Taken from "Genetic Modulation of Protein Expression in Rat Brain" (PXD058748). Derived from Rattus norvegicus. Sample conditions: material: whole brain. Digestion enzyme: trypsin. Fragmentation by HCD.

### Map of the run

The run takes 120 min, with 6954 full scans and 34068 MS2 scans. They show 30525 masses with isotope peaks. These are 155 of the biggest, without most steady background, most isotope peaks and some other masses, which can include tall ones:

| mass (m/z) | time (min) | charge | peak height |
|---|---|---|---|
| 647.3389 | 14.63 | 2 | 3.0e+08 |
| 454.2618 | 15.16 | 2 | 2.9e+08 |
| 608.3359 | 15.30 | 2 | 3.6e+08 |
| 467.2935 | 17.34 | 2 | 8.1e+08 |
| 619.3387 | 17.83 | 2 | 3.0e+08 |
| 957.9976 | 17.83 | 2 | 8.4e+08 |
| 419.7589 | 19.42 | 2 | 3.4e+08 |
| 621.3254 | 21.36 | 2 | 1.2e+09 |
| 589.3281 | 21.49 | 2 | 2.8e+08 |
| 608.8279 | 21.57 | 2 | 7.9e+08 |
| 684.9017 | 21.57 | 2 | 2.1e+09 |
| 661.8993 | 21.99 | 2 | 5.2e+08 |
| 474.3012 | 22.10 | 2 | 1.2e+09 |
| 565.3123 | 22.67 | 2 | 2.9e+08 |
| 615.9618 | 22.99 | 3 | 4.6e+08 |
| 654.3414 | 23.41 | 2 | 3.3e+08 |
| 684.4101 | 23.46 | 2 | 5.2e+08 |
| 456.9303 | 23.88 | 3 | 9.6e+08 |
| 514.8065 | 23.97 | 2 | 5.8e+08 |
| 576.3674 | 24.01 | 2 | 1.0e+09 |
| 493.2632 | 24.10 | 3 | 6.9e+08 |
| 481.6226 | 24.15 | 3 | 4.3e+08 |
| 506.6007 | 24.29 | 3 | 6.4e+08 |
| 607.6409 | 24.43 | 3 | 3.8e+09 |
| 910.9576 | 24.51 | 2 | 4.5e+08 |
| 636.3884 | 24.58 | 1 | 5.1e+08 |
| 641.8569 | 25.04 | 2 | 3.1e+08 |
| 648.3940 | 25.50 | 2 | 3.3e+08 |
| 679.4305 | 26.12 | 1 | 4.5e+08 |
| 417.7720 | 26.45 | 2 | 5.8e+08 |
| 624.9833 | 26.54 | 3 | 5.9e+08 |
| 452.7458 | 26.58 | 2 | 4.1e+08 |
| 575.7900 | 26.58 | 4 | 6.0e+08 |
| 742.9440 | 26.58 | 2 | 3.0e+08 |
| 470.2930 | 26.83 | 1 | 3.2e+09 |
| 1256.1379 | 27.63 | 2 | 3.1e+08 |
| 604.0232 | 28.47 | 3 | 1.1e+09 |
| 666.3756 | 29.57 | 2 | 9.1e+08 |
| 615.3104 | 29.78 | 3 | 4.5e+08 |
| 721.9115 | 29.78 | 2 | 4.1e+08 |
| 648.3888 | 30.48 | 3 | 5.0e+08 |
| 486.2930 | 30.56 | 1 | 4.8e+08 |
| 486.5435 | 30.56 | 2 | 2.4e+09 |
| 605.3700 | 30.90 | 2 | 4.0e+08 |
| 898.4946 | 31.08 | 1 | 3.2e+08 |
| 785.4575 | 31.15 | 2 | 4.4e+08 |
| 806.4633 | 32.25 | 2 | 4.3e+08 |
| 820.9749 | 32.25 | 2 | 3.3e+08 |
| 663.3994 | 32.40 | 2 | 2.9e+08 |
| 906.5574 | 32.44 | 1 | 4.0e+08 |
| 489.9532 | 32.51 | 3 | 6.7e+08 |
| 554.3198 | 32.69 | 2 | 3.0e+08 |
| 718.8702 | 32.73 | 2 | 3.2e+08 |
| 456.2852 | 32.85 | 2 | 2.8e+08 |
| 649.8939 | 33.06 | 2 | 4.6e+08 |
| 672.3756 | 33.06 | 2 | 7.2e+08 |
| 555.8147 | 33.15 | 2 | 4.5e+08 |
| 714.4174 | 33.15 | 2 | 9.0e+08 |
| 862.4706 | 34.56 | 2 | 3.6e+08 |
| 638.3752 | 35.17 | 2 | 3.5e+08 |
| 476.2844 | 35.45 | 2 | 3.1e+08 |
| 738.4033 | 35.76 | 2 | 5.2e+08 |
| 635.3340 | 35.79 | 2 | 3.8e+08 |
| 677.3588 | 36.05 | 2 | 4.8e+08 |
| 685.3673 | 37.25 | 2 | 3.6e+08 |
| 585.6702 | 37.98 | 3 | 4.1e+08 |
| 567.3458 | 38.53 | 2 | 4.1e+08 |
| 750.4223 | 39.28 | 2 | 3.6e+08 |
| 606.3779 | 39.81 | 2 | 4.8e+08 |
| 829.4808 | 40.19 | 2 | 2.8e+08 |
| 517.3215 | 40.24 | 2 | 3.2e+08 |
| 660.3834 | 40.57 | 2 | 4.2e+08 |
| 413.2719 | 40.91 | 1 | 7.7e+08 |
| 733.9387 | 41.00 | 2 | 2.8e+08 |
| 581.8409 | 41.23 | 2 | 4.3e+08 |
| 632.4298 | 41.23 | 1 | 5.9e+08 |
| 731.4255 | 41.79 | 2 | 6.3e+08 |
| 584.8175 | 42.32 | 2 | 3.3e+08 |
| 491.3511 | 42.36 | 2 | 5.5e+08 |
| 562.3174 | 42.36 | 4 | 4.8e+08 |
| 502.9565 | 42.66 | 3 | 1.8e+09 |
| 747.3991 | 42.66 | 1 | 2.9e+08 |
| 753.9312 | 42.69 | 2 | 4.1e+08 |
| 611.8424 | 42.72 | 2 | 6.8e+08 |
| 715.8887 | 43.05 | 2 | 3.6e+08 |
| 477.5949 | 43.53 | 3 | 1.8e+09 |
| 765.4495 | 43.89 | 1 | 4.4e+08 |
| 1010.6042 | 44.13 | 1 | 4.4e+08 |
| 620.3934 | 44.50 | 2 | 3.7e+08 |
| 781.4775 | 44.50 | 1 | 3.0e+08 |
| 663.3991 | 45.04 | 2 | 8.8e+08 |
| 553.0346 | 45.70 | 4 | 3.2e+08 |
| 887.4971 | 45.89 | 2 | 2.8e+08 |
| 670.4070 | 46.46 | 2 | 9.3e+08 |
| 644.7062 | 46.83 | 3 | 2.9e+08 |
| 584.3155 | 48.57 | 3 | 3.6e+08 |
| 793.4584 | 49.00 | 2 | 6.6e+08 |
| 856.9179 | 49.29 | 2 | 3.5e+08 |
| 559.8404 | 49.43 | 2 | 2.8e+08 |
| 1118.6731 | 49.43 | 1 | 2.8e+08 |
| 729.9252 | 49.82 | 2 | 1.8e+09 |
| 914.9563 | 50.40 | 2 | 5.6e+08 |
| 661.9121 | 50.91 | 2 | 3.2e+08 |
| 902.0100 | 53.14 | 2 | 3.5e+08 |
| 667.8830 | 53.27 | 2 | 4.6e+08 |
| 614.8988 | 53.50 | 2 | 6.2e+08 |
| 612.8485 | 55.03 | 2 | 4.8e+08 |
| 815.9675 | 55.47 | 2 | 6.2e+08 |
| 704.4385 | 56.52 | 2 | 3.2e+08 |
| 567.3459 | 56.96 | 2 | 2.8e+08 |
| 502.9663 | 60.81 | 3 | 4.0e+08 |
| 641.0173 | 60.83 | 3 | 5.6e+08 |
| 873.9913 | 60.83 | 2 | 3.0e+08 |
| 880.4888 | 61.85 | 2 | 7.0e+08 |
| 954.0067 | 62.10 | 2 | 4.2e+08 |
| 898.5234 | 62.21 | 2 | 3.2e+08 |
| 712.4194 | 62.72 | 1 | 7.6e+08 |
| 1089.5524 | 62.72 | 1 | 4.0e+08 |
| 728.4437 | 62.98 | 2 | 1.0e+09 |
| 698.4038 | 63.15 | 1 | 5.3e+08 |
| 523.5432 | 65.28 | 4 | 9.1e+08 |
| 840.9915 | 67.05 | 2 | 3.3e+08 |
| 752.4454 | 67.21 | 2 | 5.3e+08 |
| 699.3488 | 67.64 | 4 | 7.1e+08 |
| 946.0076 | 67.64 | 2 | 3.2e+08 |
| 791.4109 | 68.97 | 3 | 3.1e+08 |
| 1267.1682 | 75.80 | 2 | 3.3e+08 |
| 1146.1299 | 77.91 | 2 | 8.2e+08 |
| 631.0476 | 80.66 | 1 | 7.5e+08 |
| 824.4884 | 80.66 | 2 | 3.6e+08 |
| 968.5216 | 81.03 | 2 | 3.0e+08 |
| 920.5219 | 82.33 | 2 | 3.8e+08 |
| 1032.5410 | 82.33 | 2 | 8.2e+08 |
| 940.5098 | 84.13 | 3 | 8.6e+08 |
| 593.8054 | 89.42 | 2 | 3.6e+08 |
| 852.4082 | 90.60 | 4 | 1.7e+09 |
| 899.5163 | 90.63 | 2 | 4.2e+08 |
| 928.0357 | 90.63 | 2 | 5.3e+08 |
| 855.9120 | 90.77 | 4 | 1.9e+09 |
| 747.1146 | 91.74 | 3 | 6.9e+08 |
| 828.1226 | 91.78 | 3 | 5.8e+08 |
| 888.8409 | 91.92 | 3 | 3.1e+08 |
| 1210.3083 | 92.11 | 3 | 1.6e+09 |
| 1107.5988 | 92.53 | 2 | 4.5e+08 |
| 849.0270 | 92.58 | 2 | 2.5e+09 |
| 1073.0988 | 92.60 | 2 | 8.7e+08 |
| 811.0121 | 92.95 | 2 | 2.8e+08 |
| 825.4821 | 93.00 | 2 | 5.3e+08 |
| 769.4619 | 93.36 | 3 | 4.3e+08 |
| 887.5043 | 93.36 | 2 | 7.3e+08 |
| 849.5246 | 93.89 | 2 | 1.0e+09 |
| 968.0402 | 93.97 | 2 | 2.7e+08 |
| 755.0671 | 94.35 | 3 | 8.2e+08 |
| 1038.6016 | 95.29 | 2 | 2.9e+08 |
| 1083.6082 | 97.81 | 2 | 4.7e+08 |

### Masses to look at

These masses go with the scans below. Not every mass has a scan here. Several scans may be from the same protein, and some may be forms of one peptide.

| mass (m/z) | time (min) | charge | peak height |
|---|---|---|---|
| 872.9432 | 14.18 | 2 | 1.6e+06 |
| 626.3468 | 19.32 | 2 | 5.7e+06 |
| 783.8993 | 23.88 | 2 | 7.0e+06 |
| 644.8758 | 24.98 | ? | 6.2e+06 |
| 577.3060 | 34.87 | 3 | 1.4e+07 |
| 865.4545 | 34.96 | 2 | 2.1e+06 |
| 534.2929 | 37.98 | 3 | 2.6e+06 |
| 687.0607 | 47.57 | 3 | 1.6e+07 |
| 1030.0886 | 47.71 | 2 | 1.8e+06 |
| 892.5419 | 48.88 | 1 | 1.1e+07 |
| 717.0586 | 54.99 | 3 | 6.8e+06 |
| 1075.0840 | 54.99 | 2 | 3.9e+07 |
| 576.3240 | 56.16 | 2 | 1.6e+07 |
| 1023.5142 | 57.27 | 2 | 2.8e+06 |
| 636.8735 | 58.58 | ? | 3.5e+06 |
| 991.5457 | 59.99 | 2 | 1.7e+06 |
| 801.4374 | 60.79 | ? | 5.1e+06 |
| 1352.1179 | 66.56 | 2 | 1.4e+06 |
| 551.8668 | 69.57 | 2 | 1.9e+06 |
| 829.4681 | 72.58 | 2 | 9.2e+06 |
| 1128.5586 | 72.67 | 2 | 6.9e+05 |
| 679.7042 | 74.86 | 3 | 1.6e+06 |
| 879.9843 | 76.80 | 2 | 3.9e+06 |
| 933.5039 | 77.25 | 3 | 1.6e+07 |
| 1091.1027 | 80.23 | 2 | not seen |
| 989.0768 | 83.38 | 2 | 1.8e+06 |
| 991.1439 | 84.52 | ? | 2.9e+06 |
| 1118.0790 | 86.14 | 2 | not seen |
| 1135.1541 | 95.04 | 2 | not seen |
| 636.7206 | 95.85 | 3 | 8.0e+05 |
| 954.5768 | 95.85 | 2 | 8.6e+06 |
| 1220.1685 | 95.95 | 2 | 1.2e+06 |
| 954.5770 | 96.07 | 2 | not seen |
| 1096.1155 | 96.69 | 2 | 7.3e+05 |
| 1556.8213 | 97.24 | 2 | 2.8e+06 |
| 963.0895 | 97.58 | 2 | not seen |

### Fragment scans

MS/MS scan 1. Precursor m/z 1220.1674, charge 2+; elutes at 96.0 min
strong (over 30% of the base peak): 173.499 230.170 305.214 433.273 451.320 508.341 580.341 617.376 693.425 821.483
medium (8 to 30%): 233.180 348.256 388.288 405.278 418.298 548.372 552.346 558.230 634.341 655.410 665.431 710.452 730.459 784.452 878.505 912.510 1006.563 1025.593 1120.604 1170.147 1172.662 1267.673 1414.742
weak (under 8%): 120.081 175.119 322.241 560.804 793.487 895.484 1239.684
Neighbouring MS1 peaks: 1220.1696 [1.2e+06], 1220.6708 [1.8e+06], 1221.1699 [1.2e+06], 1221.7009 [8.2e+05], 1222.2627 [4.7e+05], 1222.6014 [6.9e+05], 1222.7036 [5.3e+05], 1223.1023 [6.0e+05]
Fragment matches:
433.27 b1+
580.34 b2+
693.43 b3+
451.32 y1+
508.34 y2+
305.21 intact tag
821.48 b4+
655.41 y3+
1267.67 b8+
784.45 y4+
1025.59 y6+
912.51 y5+
552.35 a2+
1006.56 b6+
665.43 a3+
878.51 b5+
1172.66 y7+
405.28 a1+
1120.60 b7+
1414.74 b9+
1239.68 a8+
120.08 F immonium
895.48 y5-NH3+
793.49 a4+
Proposed sequence: (+304.21)-QFLQGQNFFLQEFGK(+304.21)
Certainty: 99%

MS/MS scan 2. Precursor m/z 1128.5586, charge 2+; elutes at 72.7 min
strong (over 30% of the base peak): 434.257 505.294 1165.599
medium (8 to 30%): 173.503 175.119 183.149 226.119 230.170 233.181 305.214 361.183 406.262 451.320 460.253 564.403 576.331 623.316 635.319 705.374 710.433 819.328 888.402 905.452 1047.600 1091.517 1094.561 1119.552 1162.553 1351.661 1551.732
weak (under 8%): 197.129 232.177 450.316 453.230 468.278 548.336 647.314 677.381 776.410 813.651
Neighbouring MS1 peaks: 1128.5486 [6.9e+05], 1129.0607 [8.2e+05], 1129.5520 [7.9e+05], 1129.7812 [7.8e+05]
Fragment matches:
1165.60 y10+
434.26 b1+
505.29 b2+
576.33 b3+
175.12 y1+
705.37 b4+
305.21 intact tag
1091.52 b8+
1094.56 y9+
1351.66 y12+
361.18 y3+
406.26 a1+
1162.55 b9+
905.45 b6+
635.32 int PVFQY
460.25 y4+
1551.73 y14+
623.32 y5+
1119.55 p-H2O++
677.38 a4+
548.34 a3+
776.41 b5+
197.13 int PV
Proposed sequence: (+304.21)-EAAEAEADAPVFQYVGER
Certainty: 99%

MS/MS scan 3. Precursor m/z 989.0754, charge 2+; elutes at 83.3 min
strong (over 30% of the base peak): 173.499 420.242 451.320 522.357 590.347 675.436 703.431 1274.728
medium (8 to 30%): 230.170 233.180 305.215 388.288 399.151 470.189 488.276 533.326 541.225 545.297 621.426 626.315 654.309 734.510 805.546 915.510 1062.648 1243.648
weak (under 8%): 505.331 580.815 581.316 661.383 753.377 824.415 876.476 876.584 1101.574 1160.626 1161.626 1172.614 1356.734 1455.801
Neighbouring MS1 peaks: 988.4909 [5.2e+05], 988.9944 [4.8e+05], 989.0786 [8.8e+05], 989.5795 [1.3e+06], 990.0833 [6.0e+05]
Fragment matches:
590.35 b3+
703.43 b4+
675.44 a4+
451.32 y1+
522.36 y2+
420.24 b1+
1274.73 y10+
621.43 y3+
533.33 b2+
399.15 int PDGE
915.51 b6+
305.22 intact tag
734.51 y4+
1062.65 y8+
541.23 int PDGEAA
1243.65 b10+
470.19 int PDGEA
805.55 y5+
876.58 y6+
1356.73 b11+
1172.61 b9+
1101.57 b8+
1455.80 b12+
505.33 a2+
Proposed sequence: (+304.21)-DLGIPDGEAALVAK(+304.21)
Certainty: 99%

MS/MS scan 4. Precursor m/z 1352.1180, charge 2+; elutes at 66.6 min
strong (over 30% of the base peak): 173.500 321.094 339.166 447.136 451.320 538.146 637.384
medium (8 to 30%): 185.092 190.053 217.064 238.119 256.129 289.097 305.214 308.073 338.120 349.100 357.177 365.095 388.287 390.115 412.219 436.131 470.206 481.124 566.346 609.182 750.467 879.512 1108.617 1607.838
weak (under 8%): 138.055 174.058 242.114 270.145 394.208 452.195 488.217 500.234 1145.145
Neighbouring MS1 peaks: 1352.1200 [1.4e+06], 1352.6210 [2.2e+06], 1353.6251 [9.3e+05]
Fragment matches:
321.09 b2+
451.32 y1+
538.15 b4+
637.38 y3+
609.18 b5+
357.18 int PSAT
566.35 y2+
750.47 y4+
289.10 int C(+57.02)GA
256.13 int APS
481.12 b3+
1108.62 y7+
305.21 intact tag
238.12 int APS-H2O
190.05 b1+
1607.84 y12+
185.09 int PS
879.51 y5+
349.10 int MC(+57.02)G
270.15 int PAT
500.23 int PATTE
488.22 int PSATM
Proposed sequence: (+42.01)-M(+15.99)MC(+57.02)GAPSATMPATTETQEIADK(+304.21)
Certainty: 60%
Competing matches: (+42.01)-MM(+15.99)C(+57.02)GAPSATMPATTETQEIADK(+304.21) - 40%
These differ only in where the modification sits.

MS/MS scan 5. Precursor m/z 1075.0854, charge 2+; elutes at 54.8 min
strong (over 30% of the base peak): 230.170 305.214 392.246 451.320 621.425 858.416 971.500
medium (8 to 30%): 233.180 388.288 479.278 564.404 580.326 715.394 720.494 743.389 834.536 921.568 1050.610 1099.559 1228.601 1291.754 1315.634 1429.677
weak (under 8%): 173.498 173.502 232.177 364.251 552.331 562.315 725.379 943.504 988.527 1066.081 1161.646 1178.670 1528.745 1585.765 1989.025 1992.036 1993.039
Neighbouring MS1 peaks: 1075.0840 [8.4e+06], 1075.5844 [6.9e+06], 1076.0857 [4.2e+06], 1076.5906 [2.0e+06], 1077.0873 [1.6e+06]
Fragment matches:
858.42 b5+
451.32 y1+
621.43 y3+
392.25 b1+
971.50 b6+
305.21 intact tag
1099.56 b7+
921.57 y6+
580.33 b3+
720.49 y4+
564.40 y2+
479.28 b2+
743.39 b4+
1429.68 b10+
1228.60 b8+
834.54 y5+
1050.61 y7+
1291.75 y9+
715.39 a4+
1315.63 b9+
552.33 a3+
364.25 a1+
1528.75 b11+
1178.67 y8+
562.32 b3-H2O+
1585.77 b12+
1066.08 p-H2O++
725.38 b4-H2O+
1161.65 y8-NH3+
943.50 a6+
Proposed sequence: (+304.21)-SSTYDLQESNVGLK(+304.21)
Certainty: 99%

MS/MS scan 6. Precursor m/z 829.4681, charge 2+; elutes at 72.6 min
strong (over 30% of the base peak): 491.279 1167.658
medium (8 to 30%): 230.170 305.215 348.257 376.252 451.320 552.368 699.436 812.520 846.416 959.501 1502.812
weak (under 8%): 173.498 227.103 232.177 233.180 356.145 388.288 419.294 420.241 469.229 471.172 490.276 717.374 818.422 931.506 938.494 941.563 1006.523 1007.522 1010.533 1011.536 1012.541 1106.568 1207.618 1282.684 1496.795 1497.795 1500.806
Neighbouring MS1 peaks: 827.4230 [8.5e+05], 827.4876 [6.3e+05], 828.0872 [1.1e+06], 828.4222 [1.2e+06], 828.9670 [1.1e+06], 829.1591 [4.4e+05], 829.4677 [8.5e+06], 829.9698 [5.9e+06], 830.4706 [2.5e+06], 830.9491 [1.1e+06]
Fragment matches:
491.28 b2+
1167.66 y7+
451.32 y1+
552.37 y2+
376.25 b1+
699.44 y3+
846.42 b5+
305.22 intact tag
959.50 b6+
812.52 y4+
348.26 a1+
356.15 int PEE
717.37 b4+
1106.57 b7+
941.56 y5+
469.23 int PEEL
818.42 a5+
227.10 int PE
931.51 a6+
1282.68 y8+
471.17 int DPEE
1207.62 b8+
Proposed sequence: (+304.21)-ADPEELFTK(+304.21)
Certainty: 99%

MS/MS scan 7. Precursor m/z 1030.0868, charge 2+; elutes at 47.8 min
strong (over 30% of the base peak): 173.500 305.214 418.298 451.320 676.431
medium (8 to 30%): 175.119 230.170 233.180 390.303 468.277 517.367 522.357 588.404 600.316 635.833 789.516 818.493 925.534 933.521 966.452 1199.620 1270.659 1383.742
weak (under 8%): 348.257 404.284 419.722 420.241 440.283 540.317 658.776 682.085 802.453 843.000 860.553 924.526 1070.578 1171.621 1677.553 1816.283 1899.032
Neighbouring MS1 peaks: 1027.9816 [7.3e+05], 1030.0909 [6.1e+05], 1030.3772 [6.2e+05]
Fragment matches:
676.43 y4+
451.32 y1+
418.30 b1+
305.21 intact tag
933.52 b6+
1270.66 b9+
1199.62 b8+
1383.74 b10+
588.40 b3+
517.37 b2+
522.36 y2+
390.30 a1+
600.32 b8++
789.52 y5+
635.83 b9++
818.49 b5+
1070.58 b7+
860.55 y6+
1171.62 a8+
Proposed sequence: (+304.21)-IVATEDHEALPGAK(+304.21)
Certainty: 99%

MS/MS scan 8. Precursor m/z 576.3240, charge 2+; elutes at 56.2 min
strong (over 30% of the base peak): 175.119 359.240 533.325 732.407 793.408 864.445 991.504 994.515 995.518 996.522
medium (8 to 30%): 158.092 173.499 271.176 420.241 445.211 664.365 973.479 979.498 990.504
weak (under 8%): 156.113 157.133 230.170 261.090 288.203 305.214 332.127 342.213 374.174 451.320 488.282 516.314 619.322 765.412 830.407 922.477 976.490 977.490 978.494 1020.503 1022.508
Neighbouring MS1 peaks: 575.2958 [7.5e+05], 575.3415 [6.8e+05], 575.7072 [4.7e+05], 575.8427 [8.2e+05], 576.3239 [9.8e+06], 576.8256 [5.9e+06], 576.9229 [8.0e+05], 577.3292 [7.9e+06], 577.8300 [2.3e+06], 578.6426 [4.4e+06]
Fragment matches:
732.41 y6+
175.12 y1+
359.24 y3+
793.41 b4+
864.45 b5+
533.33 b2+
664.37 b3+
420.24 b1+
271.18 y2-NH3+
158.09 y1-NH3+
445.21 int LMEA
288.20 y2+
765.41 a4+
261.09 int ME
332.13 int MEA
342.21 y3-NH3+
488.28 y4+
305.21 intact tag
619.32 y5+
374.17 int LME
Proposed sequence: (+304.21)-DLMEAIR
Certainty: 99%

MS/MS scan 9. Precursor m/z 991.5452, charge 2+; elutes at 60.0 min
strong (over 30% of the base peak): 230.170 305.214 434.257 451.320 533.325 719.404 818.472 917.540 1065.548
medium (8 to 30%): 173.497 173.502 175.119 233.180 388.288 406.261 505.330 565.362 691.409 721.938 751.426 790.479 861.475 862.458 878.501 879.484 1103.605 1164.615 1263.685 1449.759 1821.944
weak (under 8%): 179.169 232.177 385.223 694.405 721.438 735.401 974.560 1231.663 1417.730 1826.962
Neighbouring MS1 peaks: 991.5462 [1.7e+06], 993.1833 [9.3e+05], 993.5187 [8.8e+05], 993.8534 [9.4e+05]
Fragment matches:
434.26 b1+
719.40 b3+
533.33 b2+
818.47 b4+
1065.55 y7+
451.32 y1+
917.54 b5+
305.21 intact tag
751.43 y4+
565.36 y2+
1164.62 y8+
691.41 a3+
879.48 y5+
505.33 a2+
790.48 a4+
1263.69 y9+
1449.76 y10+
406.26 a1+
1103.61 b7+
862.46 y5-NH3+
861.48 y5-H2O+
1231.66 b8+
1417.73 b10+
694.41 y3+
385.22 int VWV
974.56 b6+
Proposed sequence: (+304.21)-EVWVVGEQGENK(+304.21)
Certainty: 99%

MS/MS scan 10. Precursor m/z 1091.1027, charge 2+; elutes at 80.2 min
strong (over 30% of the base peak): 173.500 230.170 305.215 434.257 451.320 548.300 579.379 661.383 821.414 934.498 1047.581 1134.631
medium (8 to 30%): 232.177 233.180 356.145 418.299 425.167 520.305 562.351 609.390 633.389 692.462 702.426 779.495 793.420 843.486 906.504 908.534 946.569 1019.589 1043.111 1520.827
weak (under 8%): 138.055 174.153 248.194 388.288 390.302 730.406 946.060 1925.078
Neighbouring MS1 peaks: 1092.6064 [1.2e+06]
Fragment matches:
934.50 b5+
1134.63 y7+
821.41 b4+
1047.58 b6+
451.32 y1+
434.26 b1+
548.30 b2+
579.38 y2+
305.22 intact tag
661.38 b3+
633.39 a3+
793.42 a4+
692.46 y3+
906.50 a5+
356.15 int PEE
779.50 y4+
1019.59 a6+
908.53 y5+
562.35 y2-NH3+
1520.83 y10+
520.31 a2+
Proposed sequence: (+304.21)-ENIC(+57.02)LLPEESIQK(+304.21)
Certainty: 99%

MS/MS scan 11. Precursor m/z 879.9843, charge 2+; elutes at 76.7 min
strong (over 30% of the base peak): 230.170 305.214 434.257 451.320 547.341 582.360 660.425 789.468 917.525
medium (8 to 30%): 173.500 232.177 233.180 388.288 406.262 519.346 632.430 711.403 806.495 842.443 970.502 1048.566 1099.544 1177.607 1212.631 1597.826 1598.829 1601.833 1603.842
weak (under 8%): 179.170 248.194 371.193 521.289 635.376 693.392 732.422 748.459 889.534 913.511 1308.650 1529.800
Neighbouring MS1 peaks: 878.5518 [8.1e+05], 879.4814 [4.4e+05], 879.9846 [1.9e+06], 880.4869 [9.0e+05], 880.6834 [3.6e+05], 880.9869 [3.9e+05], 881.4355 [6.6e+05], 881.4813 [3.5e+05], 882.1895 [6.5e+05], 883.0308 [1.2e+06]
Fragment matches:
434.26 b1+
547.34 b2+
451.32 y1+
660.43 b3+
789.47 b4+
582.36 y2+
305.21 intact tag
917.53 b5+
842.44 y4+
1177.61 b7+
711.40 y3+
406.26 a1+
1099.54 y6+
1048.57 b6+
970.50 y5+
519.35 a2+
1212.63 y7+
632.43 a3+
889.53 a5+
1308.65 b8+
371.19 int IEQ
693.39 y3-H2O+
Proposed sequence: (+304.21)-EIIEQMEMK(+304.21)
Certainty: 99%

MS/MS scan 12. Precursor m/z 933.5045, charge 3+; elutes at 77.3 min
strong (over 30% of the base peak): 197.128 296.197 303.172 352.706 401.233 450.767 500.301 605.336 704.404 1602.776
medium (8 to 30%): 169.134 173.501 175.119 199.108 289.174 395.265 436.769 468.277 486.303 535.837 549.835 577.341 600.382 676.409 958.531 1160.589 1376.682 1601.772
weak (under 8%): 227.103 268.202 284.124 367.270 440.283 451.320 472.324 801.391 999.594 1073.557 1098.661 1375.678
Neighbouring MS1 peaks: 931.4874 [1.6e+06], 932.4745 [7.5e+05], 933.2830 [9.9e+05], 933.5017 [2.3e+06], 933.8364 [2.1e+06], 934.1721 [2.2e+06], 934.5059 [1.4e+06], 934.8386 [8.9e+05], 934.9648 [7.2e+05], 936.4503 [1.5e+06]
Fragment matches:
704.40 b3+
450.77 b5++
500.30 b6++
605.34 b2+
352.71 b3++
296.20 int VPV
303.17 b2++
197.13 int VP
401.23 b4++
1602.78 y15+ isotope
169.13 int VP-CO
1601.77 y15+
676.41 a3+
549.84 b7++
468.28 b1+
958.53 y8+
395.27 int VPVV
577.34 a2+
1376.68 y13+ isotope
175.12 y1+
1160.59 y10+
199.11 int PE-CO
600.38 y5+
1375.68 y13+
284.12 int PEG
227.10 int PE
801.39 y15++
1073.56 y9+
999.59 b6+
1098.66 b7+
472.32 y4+
440.28 a1+
Proposed sequence: (+304.21)-YHVPVVVVPEGSASDTQEQAILR
Certainty: 99%

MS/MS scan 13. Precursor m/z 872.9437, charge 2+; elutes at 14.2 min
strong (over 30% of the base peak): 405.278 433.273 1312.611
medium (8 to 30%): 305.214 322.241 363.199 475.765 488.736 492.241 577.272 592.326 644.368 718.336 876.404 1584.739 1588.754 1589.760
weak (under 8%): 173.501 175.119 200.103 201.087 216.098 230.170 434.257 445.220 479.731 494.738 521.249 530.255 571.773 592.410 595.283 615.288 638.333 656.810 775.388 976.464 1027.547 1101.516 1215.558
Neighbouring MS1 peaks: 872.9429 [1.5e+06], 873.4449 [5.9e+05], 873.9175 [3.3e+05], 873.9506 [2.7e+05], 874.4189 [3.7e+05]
Fragment matches:
433.27 b1+
1312.61 y13+
405.28 a1+
718.34 y6+
492.24 y4+
305.21 intact tag
363.20 y3+
644.37 b4+
876.40 y8+
1101.52 y10+
175.12 y1+
1027.55 b8+
1215.56 y12+
656.81 y13++
Proposed sequence: (+304.21)-QPGGPQGTPEETSR
Certainty: 99%

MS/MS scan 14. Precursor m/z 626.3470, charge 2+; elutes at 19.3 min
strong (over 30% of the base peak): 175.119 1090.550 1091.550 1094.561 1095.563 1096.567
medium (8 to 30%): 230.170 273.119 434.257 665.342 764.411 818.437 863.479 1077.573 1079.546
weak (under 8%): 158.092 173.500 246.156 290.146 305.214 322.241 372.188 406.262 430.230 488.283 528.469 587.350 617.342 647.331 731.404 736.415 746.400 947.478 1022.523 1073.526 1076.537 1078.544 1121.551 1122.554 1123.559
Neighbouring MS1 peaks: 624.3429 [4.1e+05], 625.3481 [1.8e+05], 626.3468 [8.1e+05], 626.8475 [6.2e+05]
Fragment matches:
175.12 y1+
764.41 b5+
818.44 y8+
665.34 b4+
863.48 b6+
434.26 b1+
273.12 y2-NH3+
1077.57 b8+
731.40 y7+
158.09 y1-NH3+
617.34 p-H2O++
290.15 y2+
305.21 intact tag
372.19 y3-NH3+
736.42 a5+
406.26 a1+
746.40 b5-H2O+
488.28 y4+
647.33 b4-H2O+
587.35 y5+
Proposed sequence: (+304.21)-ESGSVVVDR
Certainty: 99%

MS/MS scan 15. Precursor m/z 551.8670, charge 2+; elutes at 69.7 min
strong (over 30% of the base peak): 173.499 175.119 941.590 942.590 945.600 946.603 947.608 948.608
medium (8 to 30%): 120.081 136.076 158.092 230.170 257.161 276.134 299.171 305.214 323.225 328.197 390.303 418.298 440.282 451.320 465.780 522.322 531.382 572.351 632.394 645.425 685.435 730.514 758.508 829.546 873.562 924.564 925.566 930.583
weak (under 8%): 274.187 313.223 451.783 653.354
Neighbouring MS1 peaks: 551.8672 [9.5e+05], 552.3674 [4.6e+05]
Fragment matches:
175.12 y1+
645.43 b4+
305.21 intact tag
418.30 b1+
685.44 y7+
758.51 b5+
829.55 b6+
257.16 y2-NH3+
158.09 y1-NH3+
572.35 y6+
390.30 a1+
531.38 b2+
299.17 int GGLA
328.20 y3-NH3+
730.51 a5+
274.19 y2+
Proposed sequence: (+304.21)-LLGGLAVR
Certainty: 90%

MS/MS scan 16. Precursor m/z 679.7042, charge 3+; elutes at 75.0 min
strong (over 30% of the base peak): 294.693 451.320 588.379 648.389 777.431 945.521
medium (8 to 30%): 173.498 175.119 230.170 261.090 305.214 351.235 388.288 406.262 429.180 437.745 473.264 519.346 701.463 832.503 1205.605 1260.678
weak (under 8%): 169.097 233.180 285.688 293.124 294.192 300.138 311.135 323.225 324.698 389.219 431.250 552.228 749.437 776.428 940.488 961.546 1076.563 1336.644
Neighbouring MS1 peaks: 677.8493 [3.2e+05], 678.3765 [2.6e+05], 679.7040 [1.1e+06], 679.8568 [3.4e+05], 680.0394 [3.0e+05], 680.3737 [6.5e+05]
Fragment matches:
777.43 b4+
451.32 y1+
588.38 y2+
294.69 y2++
648.39 b3+
945.52 b6+
305.21 intact tag
519.35 b2+
406.26 b1+
701.46 y3+
1205.61 b8+
429.18 int EPAM
832.50 y4+
261.09 int ME
351.24 y3++
1260.68 y8+
1336.64 b9+
169.10 int PA
749.44 a4+
1076.56 b7+
961.55 y5+
300.14 int PAM
Proposed sequence: (+304.21)-TLEEPAMEMLHK(+304.21)
Certainty: 99%

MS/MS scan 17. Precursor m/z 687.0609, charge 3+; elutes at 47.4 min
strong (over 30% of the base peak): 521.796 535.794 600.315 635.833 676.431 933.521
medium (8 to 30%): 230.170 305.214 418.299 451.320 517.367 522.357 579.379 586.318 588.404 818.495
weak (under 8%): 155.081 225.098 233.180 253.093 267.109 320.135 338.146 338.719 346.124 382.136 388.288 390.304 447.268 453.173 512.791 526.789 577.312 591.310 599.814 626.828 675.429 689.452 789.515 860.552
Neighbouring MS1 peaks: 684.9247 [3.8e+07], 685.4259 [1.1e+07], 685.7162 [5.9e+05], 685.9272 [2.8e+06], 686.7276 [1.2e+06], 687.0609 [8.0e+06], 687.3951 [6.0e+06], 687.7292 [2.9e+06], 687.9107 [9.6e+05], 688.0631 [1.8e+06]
Same neutral mass as scan 7, in a different charge state and at about the same time. Shared peaks include that scan's b6+, b8++, b9++, y1+, y2+, y4+, y5+ and y6+.
Fragment matches:
676.43 y4+
600.32 b8++
933.52 b6+
535.79 b7++
635.83 b9++
451.32 y1+
579.38 y3+
418.30 b1+
517.37 b2+
588.40 b3+
522.36 y2+
818.50 b5+
305.21 intact tag
591.31 b8-H2O++
789.52 y5+
689.45 b4+
338.72 y4++
225.10 int DH-CO
526.79 b7-H2O++
267.11 int HE
382.14 int EDH
320.14 int HEA-H2O
626.83 b9-H2O++
253.09 int DH
390.30 a1+
346.12 int TED
338.15 int HEA
860.55 y6+
155.08 int PG
453.17 int DHEA
Proposed sequence: (+304.21)-IVATEDHEALPGAK(+304.21)
Certainty: 99%

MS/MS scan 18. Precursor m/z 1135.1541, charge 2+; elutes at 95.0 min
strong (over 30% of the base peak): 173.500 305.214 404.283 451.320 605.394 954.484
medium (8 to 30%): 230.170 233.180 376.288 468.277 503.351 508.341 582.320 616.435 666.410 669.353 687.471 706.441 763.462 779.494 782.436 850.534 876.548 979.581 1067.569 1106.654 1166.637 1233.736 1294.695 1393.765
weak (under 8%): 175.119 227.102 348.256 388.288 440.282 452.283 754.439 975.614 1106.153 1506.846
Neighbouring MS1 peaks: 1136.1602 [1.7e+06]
Fragment matches:
605.39 y3+
954.48 b6+
451.32 y1+
305.21 intact tag
763.46 y5+
1166.64 b8+
1067.57 b7+
468.28 b1+
582.32 b2+
706.44 y4+
1294.70 b9+
782.44 b4+
508.34 y2+
876.55 y6+
669.35 b3+
1393.77 b10+
754.44 a4+
440.28 a1+
975.61 y7+
1506.85 b11+
Proposed sequence: (+304.21)-YNSLGDLVQVLGTPGK(+304.21)
Certainty: 99%

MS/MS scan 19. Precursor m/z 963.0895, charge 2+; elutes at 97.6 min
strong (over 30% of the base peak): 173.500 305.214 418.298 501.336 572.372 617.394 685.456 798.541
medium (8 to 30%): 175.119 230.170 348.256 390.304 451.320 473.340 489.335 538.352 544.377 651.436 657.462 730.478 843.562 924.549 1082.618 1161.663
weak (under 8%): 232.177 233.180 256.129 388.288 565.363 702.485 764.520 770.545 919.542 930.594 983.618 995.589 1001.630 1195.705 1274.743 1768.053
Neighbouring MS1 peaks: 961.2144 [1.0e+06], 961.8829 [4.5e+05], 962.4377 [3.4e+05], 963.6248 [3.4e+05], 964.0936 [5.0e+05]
Fragment matches:
617.39 b3+
418.30 b1+
305.21 intact tag
730.48 b4+
451.32 y1+
538.35 y2+
489.34 b2+
651.44 y3+
843.56 b5+
390.30 a1+
1082.62 y7+
1161.66 b8+
924.55 y5+
1195.71 y8+
1274.74 b9+
764.52 y4+
995.59 y6+
983.62 b7-H2O+
1001.63 b7+
930.59 b6+
702.49 a4+
Proposed sequence: (+304.21)-LAQILSAC(+57.02)ILSK(+304.21)
Certainty: 99%

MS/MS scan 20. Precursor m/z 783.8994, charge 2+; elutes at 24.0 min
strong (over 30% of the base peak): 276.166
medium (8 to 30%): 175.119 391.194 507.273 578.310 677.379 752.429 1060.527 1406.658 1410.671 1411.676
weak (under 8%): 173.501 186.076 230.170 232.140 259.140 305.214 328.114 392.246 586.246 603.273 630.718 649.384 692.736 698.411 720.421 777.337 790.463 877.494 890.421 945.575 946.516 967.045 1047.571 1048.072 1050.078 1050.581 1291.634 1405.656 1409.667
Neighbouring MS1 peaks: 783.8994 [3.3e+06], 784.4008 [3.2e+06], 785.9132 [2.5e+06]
Fragment matches:
276.17 y2+
677.38 b4+
391.19 y3+
1060.53 y10+
507.27 b2+
578.31 b3+
175.12 y1+
790.46 b5+
603.27 y5+
586.25 y5-NH3+
259.14 y2-NH3+
777.34 y7+
392.25 b1+
305.21 intact tag
328.11 int PDD
877.49 b6+
649.38 a4+
890.42 y8+
946.52 b7-H2O+
1291.63 b10+
Proposed sequence: (+304.21)-SDAVISSPDDTR
Certainty: 99%

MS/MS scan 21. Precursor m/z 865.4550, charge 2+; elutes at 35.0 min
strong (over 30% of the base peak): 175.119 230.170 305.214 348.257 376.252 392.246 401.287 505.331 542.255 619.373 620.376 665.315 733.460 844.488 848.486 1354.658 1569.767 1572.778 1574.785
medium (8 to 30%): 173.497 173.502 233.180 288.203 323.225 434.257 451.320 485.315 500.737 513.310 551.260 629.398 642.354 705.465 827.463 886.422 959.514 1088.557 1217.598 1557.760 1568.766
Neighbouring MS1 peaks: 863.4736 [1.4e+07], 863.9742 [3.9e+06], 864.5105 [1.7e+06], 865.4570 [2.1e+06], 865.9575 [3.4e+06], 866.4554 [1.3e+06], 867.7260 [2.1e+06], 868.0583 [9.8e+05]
Fragment matches:
844.49 y7+
376.25 b1+
175.12 y1+
305.21 intact tag
542.26 b7-H2O++
348.26 a1+
1354.66 y11+
401.29 y3+
665.32 b9++
959.51 y8+
1088.56 y9+
551.26 b7++
500.74 b6++
1217.60 y10+
886.42 b5+
513.31 b2+
642.35 b3+
288.20 y2+
485.32 a2+
827.46 y7-NH3+
629.40 y5+
Proposed sequence: (+304.21)-AHEEDNTVELLR
Certainty: 99%

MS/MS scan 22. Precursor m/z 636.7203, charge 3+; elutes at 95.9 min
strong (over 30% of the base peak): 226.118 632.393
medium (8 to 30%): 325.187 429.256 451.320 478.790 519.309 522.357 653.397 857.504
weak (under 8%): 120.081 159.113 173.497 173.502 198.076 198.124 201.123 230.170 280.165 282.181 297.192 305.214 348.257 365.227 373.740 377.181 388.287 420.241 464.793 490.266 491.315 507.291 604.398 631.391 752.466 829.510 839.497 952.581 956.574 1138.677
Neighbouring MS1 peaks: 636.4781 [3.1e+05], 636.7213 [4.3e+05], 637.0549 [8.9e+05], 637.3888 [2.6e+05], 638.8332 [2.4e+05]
Fragment matches:
632.39 b3+
226.12 int PQ
451.32 y1+
522.36 y2+
857.50 b5+
653.40 y3+
519.31 b2+
325.19 int PQV
420.24 b1+
839.50 y5+
752.47 y4+
305.21 intact tag
604.40 a3+
956.57 b6+
198.12 int PQ-CO
829.51 a5+
1138.68 b8-H2O+
491.32 a2+
952.58 y6+
201.12 int LS
Proposed sequence: (+304.21)-DVLPQVLSVMAK(+304.21)
Certainty: 99%

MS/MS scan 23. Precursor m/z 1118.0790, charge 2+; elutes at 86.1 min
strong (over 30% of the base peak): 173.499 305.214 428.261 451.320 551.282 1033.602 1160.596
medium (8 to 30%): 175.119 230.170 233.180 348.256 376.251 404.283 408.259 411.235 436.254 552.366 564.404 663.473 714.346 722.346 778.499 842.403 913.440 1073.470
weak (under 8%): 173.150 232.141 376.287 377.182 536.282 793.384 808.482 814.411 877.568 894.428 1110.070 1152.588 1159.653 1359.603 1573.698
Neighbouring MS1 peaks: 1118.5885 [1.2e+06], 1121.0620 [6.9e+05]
Fragment matches:
451.32 y1+
551.28 b2+
305.21 intact tag
564.40 y2+
842.40 b4+
714.35 b3+
913.44 b5+
663.47 y3+
1073.47 b6+
778.50 y4+
436.25 b1+
408.26 a1+
814.41 a4+
877.57 y5+
Proposed sequence: (+304.21)-MDYQAC(+57.02)VADVDVLK(+304.21)
Certainty: 90%

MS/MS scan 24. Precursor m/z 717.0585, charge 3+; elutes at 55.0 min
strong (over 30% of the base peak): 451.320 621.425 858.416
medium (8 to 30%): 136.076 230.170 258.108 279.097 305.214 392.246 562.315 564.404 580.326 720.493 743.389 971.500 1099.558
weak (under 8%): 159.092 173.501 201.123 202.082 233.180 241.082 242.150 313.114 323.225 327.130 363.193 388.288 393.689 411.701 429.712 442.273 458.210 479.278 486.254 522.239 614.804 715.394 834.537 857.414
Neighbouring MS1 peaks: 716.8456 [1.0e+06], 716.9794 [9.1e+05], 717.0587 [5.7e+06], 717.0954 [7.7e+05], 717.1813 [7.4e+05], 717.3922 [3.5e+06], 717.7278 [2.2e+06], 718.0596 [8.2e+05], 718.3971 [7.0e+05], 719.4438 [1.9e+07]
Same neutral mass as scan 5, at another charge and at about the same time. The peaks in common include that scan's b5+, b6+, b7+, y1+, y2+, y3+, y4+ and y5+.
Fragment matches:
858.42 b5+
621.43 y3+
451.32 y1+
971.50 b6+
580.33 b3+
743.39 b4+
564.40 y2+
136.08 Y immonium
258.11 int QE
720.49 y4+
305.21 intact tag
279.10 int YD
562.32 b3-H2O+
392.25 b1+
1099.56 b7+
202.08 int SN
479.28 b2+
242.15 int LQ
715.39 a4+
834.54 y5+
Proposed sequence: (+304.21)-SSTYDLQESNVGLK(+304.21)
Certainty: 99%

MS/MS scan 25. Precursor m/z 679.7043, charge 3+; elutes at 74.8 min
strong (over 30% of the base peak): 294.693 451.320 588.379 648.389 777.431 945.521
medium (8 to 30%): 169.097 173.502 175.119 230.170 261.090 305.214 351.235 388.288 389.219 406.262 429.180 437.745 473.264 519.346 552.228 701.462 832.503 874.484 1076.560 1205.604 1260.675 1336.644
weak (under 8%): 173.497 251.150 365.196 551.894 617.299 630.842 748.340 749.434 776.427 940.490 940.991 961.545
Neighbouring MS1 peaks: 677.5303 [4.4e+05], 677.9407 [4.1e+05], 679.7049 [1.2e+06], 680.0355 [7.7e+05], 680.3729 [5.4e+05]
Same precursor as scan 16 and at about the same time. Shared peaks include that scan's y1+, y2+, y2++, y3+, y3++, y4+, y5+ and y8+.
Fragment matches:
777.43 b4+
451.32 y1+
588.38 y2+
294.69 y2++
945.52 b6+
648.39 b3+
701.46 y3+
1205.60 b8+
519.35 b2+
305.21 intact tag
406.26 b1+
429.18 int EPAM
261.09 int ME
351.24 y3++
832.50 y4+
169.10 int PA
1336.64 b9+
1076.56 b7+
1260.68 y8+
874.48 b5+
749.43 a4+
961.55 y5+
251.15 int LH
630.84 y8++
Proposed sequence: (+304.21)-TLEEPAMEMLHK(+304.21)
Certainty: 99%

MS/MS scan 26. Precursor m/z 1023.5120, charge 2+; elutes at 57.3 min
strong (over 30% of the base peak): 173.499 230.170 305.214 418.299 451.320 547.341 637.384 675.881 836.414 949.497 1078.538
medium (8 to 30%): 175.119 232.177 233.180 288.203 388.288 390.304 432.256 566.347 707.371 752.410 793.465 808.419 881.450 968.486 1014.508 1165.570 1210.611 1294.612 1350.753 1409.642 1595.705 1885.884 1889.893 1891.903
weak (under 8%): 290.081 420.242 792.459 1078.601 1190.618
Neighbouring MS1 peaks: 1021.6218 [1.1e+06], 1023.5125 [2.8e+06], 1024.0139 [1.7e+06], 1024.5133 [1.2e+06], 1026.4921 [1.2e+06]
Fragment matches:
451.32 y1+
418.30 b1+
305.21 intact tag
637.38 y3+
836.41 b4+
1078.54 b6+
949.50 b5+
547.34 b2+
390.30 a1+
1409.64 b9+
968.49 y6+
566.35 y2+
752.41 y4+
808.42 a4+
1210.61 y8+
1014.51 p-H2O++
707.37 b3+
1294.61 b8+
1165.57 b7+
881.45 y5+
1595.71 b11+
290.08 int EC(+57.02)
Proposed sequence: (+304.21)-LEC(+57.02)ELESEDADK(+304.21)
Certainty: 99%

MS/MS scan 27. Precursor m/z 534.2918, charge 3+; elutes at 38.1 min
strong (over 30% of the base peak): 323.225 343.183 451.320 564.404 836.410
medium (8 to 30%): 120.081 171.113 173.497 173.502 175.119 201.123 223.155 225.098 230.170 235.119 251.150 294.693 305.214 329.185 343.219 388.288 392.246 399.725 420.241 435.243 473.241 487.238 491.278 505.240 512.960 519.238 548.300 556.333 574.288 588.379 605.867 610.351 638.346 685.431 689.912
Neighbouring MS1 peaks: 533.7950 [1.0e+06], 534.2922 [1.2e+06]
Fragment matches:
451.32 y1+
564.40 y2+
836.41 b5-CH4SO+
491.28 b2+
305.21 intact tag
638.35 b3+
420.24 b1+
610.35 a3+
512.96 p-CH4SO+++
120.08 F immonium
392.25 a1+
519.24 b6++
Proposed sequence: (+304.21)-DAFM(+15.99)DHLK(+304.21)
Certainty: 98%

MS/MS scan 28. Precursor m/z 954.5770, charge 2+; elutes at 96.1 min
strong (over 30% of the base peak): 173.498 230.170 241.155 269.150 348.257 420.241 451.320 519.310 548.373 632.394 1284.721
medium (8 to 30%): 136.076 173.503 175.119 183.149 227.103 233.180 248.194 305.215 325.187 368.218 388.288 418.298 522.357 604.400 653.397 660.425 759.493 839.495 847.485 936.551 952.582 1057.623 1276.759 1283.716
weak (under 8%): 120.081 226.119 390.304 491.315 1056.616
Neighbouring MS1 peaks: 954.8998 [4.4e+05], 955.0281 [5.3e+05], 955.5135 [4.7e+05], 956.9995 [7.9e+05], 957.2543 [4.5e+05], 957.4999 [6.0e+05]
Same neutral mass as scan 22, in a different charge state and at about the same time. Shared peaks include scan 22's b1+, b2+, b3+, y1+, y2+, y3+, y5+ and y6+.
Fragment matches:
451.32 y1+
632.39 b3+
519.31 b2+
420.24 b1+
305.22 intact tag
522.36 y2+
325.19 int PQV
1276.76 y9+
653.40 y3+
839.50 y5+
604.40 a3+
952.58 y6+
491.32 a2+
Proposed sequence: (+304.21)-DVLPQVLSVMAK(+304.21)
Certainty: 99%

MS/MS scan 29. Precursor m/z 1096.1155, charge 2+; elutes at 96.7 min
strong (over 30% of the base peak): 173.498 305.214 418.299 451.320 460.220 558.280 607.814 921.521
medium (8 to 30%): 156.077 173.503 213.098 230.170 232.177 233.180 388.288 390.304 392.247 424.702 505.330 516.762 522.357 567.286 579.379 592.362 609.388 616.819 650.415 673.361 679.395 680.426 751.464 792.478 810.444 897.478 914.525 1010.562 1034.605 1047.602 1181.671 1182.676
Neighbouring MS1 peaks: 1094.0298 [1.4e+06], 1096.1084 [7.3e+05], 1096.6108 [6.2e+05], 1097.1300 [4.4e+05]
Fragment matches:
451.32 y1+
921.52 b6+
305.21 intact tag
392.25 b1+
1034.61 b7+
505.33 b2+
897.48 y5+
579.38 y2+
650.42 y3+
810.44 y4+
592.36 b3+
792.48 b5+
1010.56 y6+
679.40 b4+
1181.67 b8+
Proposed sequence: (+304.21)-SLSSLELFLSC(+57.02)AQK(+304.21)
Certainty: 99%

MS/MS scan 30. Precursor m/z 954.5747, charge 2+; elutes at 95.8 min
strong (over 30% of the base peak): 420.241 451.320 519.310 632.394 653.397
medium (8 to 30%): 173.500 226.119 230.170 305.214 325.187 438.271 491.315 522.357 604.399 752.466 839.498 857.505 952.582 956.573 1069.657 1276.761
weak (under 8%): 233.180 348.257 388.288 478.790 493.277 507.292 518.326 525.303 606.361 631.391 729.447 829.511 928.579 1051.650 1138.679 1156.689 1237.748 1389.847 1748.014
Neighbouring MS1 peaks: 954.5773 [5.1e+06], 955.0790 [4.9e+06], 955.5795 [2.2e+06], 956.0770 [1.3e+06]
The same neutral mass as scan 22, in a different charge state and at about the same time. The peaks in common include scan 22's b5+, b6+, y1+, y2+, y3+, y4+, y5+ and y6+.
Fragment matches:
632.39 b3+
519.31 b2+
420.24 b1+
451.32 y1+
653.40 y3+
522.36 y2+
1276.76 y9+
839.50 y5+
325.19 int PQV
857.51 b5+
226.12 int PQ
604.40 a3+
952.58 y6+
956.57 b6+
438.27 int VLPQ
491.32 a2+
752.47 y4+
305.21 intact tag
1069.66 b7+
1051.65 y7+
1156.69 b8+
1237.75 b9-H2O+
1138.68 b8-H2O+
829.51 a5+
928.58 a6+
525.30 int PQVLS
729.45 b4+
1389.85 y10+
Proposed sequence: (+304.21)-DVLPQVLSVMAK(+304.21)
Certainty: 99%

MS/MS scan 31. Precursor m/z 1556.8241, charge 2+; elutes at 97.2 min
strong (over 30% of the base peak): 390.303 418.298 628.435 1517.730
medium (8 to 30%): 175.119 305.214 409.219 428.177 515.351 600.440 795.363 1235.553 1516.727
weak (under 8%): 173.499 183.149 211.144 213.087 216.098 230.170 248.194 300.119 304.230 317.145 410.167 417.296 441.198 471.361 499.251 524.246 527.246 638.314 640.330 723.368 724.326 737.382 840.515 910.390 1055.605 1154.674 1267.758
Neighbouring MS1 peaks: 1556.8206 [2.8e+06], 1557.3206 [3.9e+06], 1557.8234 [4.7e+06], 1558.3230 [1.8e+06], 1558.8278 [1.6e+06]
Fragment matches:
418.30 b1+
390.30 a1+
628.44 b3+
1517.73 y14+ isotope
409.22 y3+
305.21 intact tag
795.36 y7+
1516.73 y14+
600.44 a3+
515.35 b2+
1235.55 y11+
428.18 int PDSQ
175.12 y1+
527.25 int PDSQV
524.25 y4+
910.39 y8+
840.52 b5+
300.12 int PDS
183.15 int PI-CO
640.33 int PDSQVL
441.20 int PVED
1055.61 b7+
1154.67 b8+
724.33 y6+
213.09 int PD
211.14 int PI
216.10 int SQ
1267.76 b9+
638.31 int PIPDSQ
Proposed sequence: (+304.21)-LPIPDSQVLTIDPALPVEDAAEDYAR
Certainty: 99%

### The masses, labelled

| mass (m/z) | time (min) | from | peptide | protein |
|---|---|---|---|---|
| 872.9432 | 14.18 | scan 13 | (+304.21)-QPGGPQGTPEETSR | Tmem143 |
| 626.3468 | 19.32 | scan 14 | (+304.21)-ESGSVVVDR | Mia3 |
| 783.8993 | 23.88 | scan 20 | (+304.21)-SDAVISSPDDTR | Ccdc91 |
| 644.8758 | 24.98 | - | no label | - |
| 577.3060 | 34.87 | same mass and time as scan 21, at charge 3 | (+304.21)-AHEEDNTVELLR | Nat8l |
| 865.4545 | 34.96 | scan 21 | (+304.21)-AHEEDNTVELLR | Nat8l |
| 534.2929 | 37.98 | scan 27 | (+304.21)-DAFM(+15.99)DHLK(+304.21) | Srcin1 |
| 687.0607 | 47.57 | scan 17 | (+304.21)-IVATEDHEALPGAK(+304.21) | Nat8l |
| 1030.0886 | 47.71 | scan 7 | (+304.21)-IVATEDHEALPGAK(+304.21) | Nat8l |
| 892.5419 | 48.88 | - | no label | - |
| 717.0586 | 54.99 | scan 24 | (+304.21)-SSTYDLQESNVGLK(+304.21) | Septin6 |
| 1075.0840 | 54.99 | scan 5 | (+304.21)-SSTYDLQESNVGLK(+304.21) | Septin6 |
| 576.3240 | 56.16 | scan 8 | (+304.21)-DLMEAIR | Mien1 |
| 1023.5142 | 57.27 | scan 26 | (+304.21)-LEC(+57.02)ELESEDADK(+304.21) | Mia3 |
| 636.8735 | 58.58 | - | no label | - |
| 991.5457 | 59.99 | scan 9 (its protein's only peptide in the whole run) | (+304.21)-EVWVVGEQGENK(+304.21) | Uevld (rests on one peptide) |
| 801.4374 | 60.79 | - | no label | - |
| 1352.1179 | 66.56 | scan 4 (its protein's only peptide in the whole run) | (+42.01)-M(+15.99)MC(+57.02)GAPSATMPATTETQEIADK(+304.21) (site uncertain) | Cstb (rests on one peptide) |
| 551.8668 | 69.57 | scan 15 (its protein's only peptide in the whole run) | (+304.21)-LLGGLAVR | Rps3 (rests on one peptide) |
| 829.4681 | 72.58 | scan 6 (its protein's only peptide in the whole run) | (+304.21)-ADPEELFTK(+304.21) | Stk24 (rests on one peptide) |
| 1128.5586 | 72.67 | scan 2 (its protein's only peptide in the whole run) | (+304.21)-EAAEAEADAPVFQYVGER | Rcc1l (rests on one peptide) |
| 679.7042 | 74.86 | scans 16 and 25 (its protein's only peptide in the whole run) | (+304.21)-TLEEPAMEMLHK(+304.21) | Mx2 (or a close relative) (rests on one peptide) |
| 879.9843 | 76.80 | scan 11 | (+304.21)-EIIEQMEMK(+304.21) | Exoc5 |
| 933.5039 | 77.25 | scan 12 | (+304.21)-YHVPVVVVPEGSASDTQEQAILR | Rpn2 |
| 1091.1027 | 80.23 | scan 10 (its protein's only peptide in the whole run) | (+304.21)-ENIC(+57.02)LLPEESIQK(+304.21) | Scaper (rests on one peptide) |
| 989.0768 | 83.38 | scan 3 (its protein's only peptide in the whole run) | (+304.21)-DLGIPDGEAALVAK(+304.21) | Kank2 (rests on one peptide) |
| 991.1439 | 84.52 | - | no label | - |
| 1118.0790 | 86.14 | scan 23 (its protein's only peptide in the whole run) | (+304.21)-MDYQAC(+57.02)VADVDVLK(+304.21) | Thnsl1 (rests on one peptide) |
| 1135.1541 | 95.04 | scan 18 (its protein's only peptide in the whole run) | (+304.21)-YNSLGDLVQVLGTPGK(+304.21) | Nhlrc3 (rests on one peptide) |
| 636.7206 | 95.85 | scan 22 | (+304.21)-DVLPQVLSVMAK(+304.21) | Pnma8b |
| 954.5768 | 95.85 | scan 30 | (+304.21)-DVLPQVLSVMAK(+304.21) | Pnma8b |
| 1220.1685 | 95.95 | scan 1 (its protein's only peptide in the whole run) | (+304.21)-QFLQGQNFFLQEFGK(+304.21) | Man2c1 (rests on one peptide) |
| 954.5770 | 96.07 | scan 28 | (+304.21)-DVLPQVLSVMAK(+304.21) | Pnma8b |
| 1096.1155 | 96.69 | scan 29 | (+304.21)-SLSSLELFLSC(+57.02)AQK(+304.21) | Ccdc91 |
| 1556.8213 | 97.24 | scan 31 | (+304.21)-LPIPDSQVLTIDPALPVEDAAEDYAR | Pgls |
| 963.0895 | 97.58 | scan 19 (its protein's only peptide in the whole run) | (+304.21)-LAQILSAC(+57.02)ILSK(+304.21) | Porcn (rests on one peptide) |

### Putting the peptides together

- Scans 7, 17 and 21: 2 peptides of N-acetylaspartate synthetase (Nat8l, D3ZVU9). These scans cover residues 14-27 and 198-209 of its 299 residues.
- Scans 14 and 26: 2 peptides of MIA SH3 domain ER export factor 3 (Mia3, A0ABK0LMS4). These scans cover residues 790-798 and 1481-1492 of its 1968 residues.
- Scans 20 and 29: 2 peptides of Coiled-coil domain-containing protein 91 (Ccdc91, Q6AY97). These scans cover residues 65-76 and 415-428 of its 442 residues.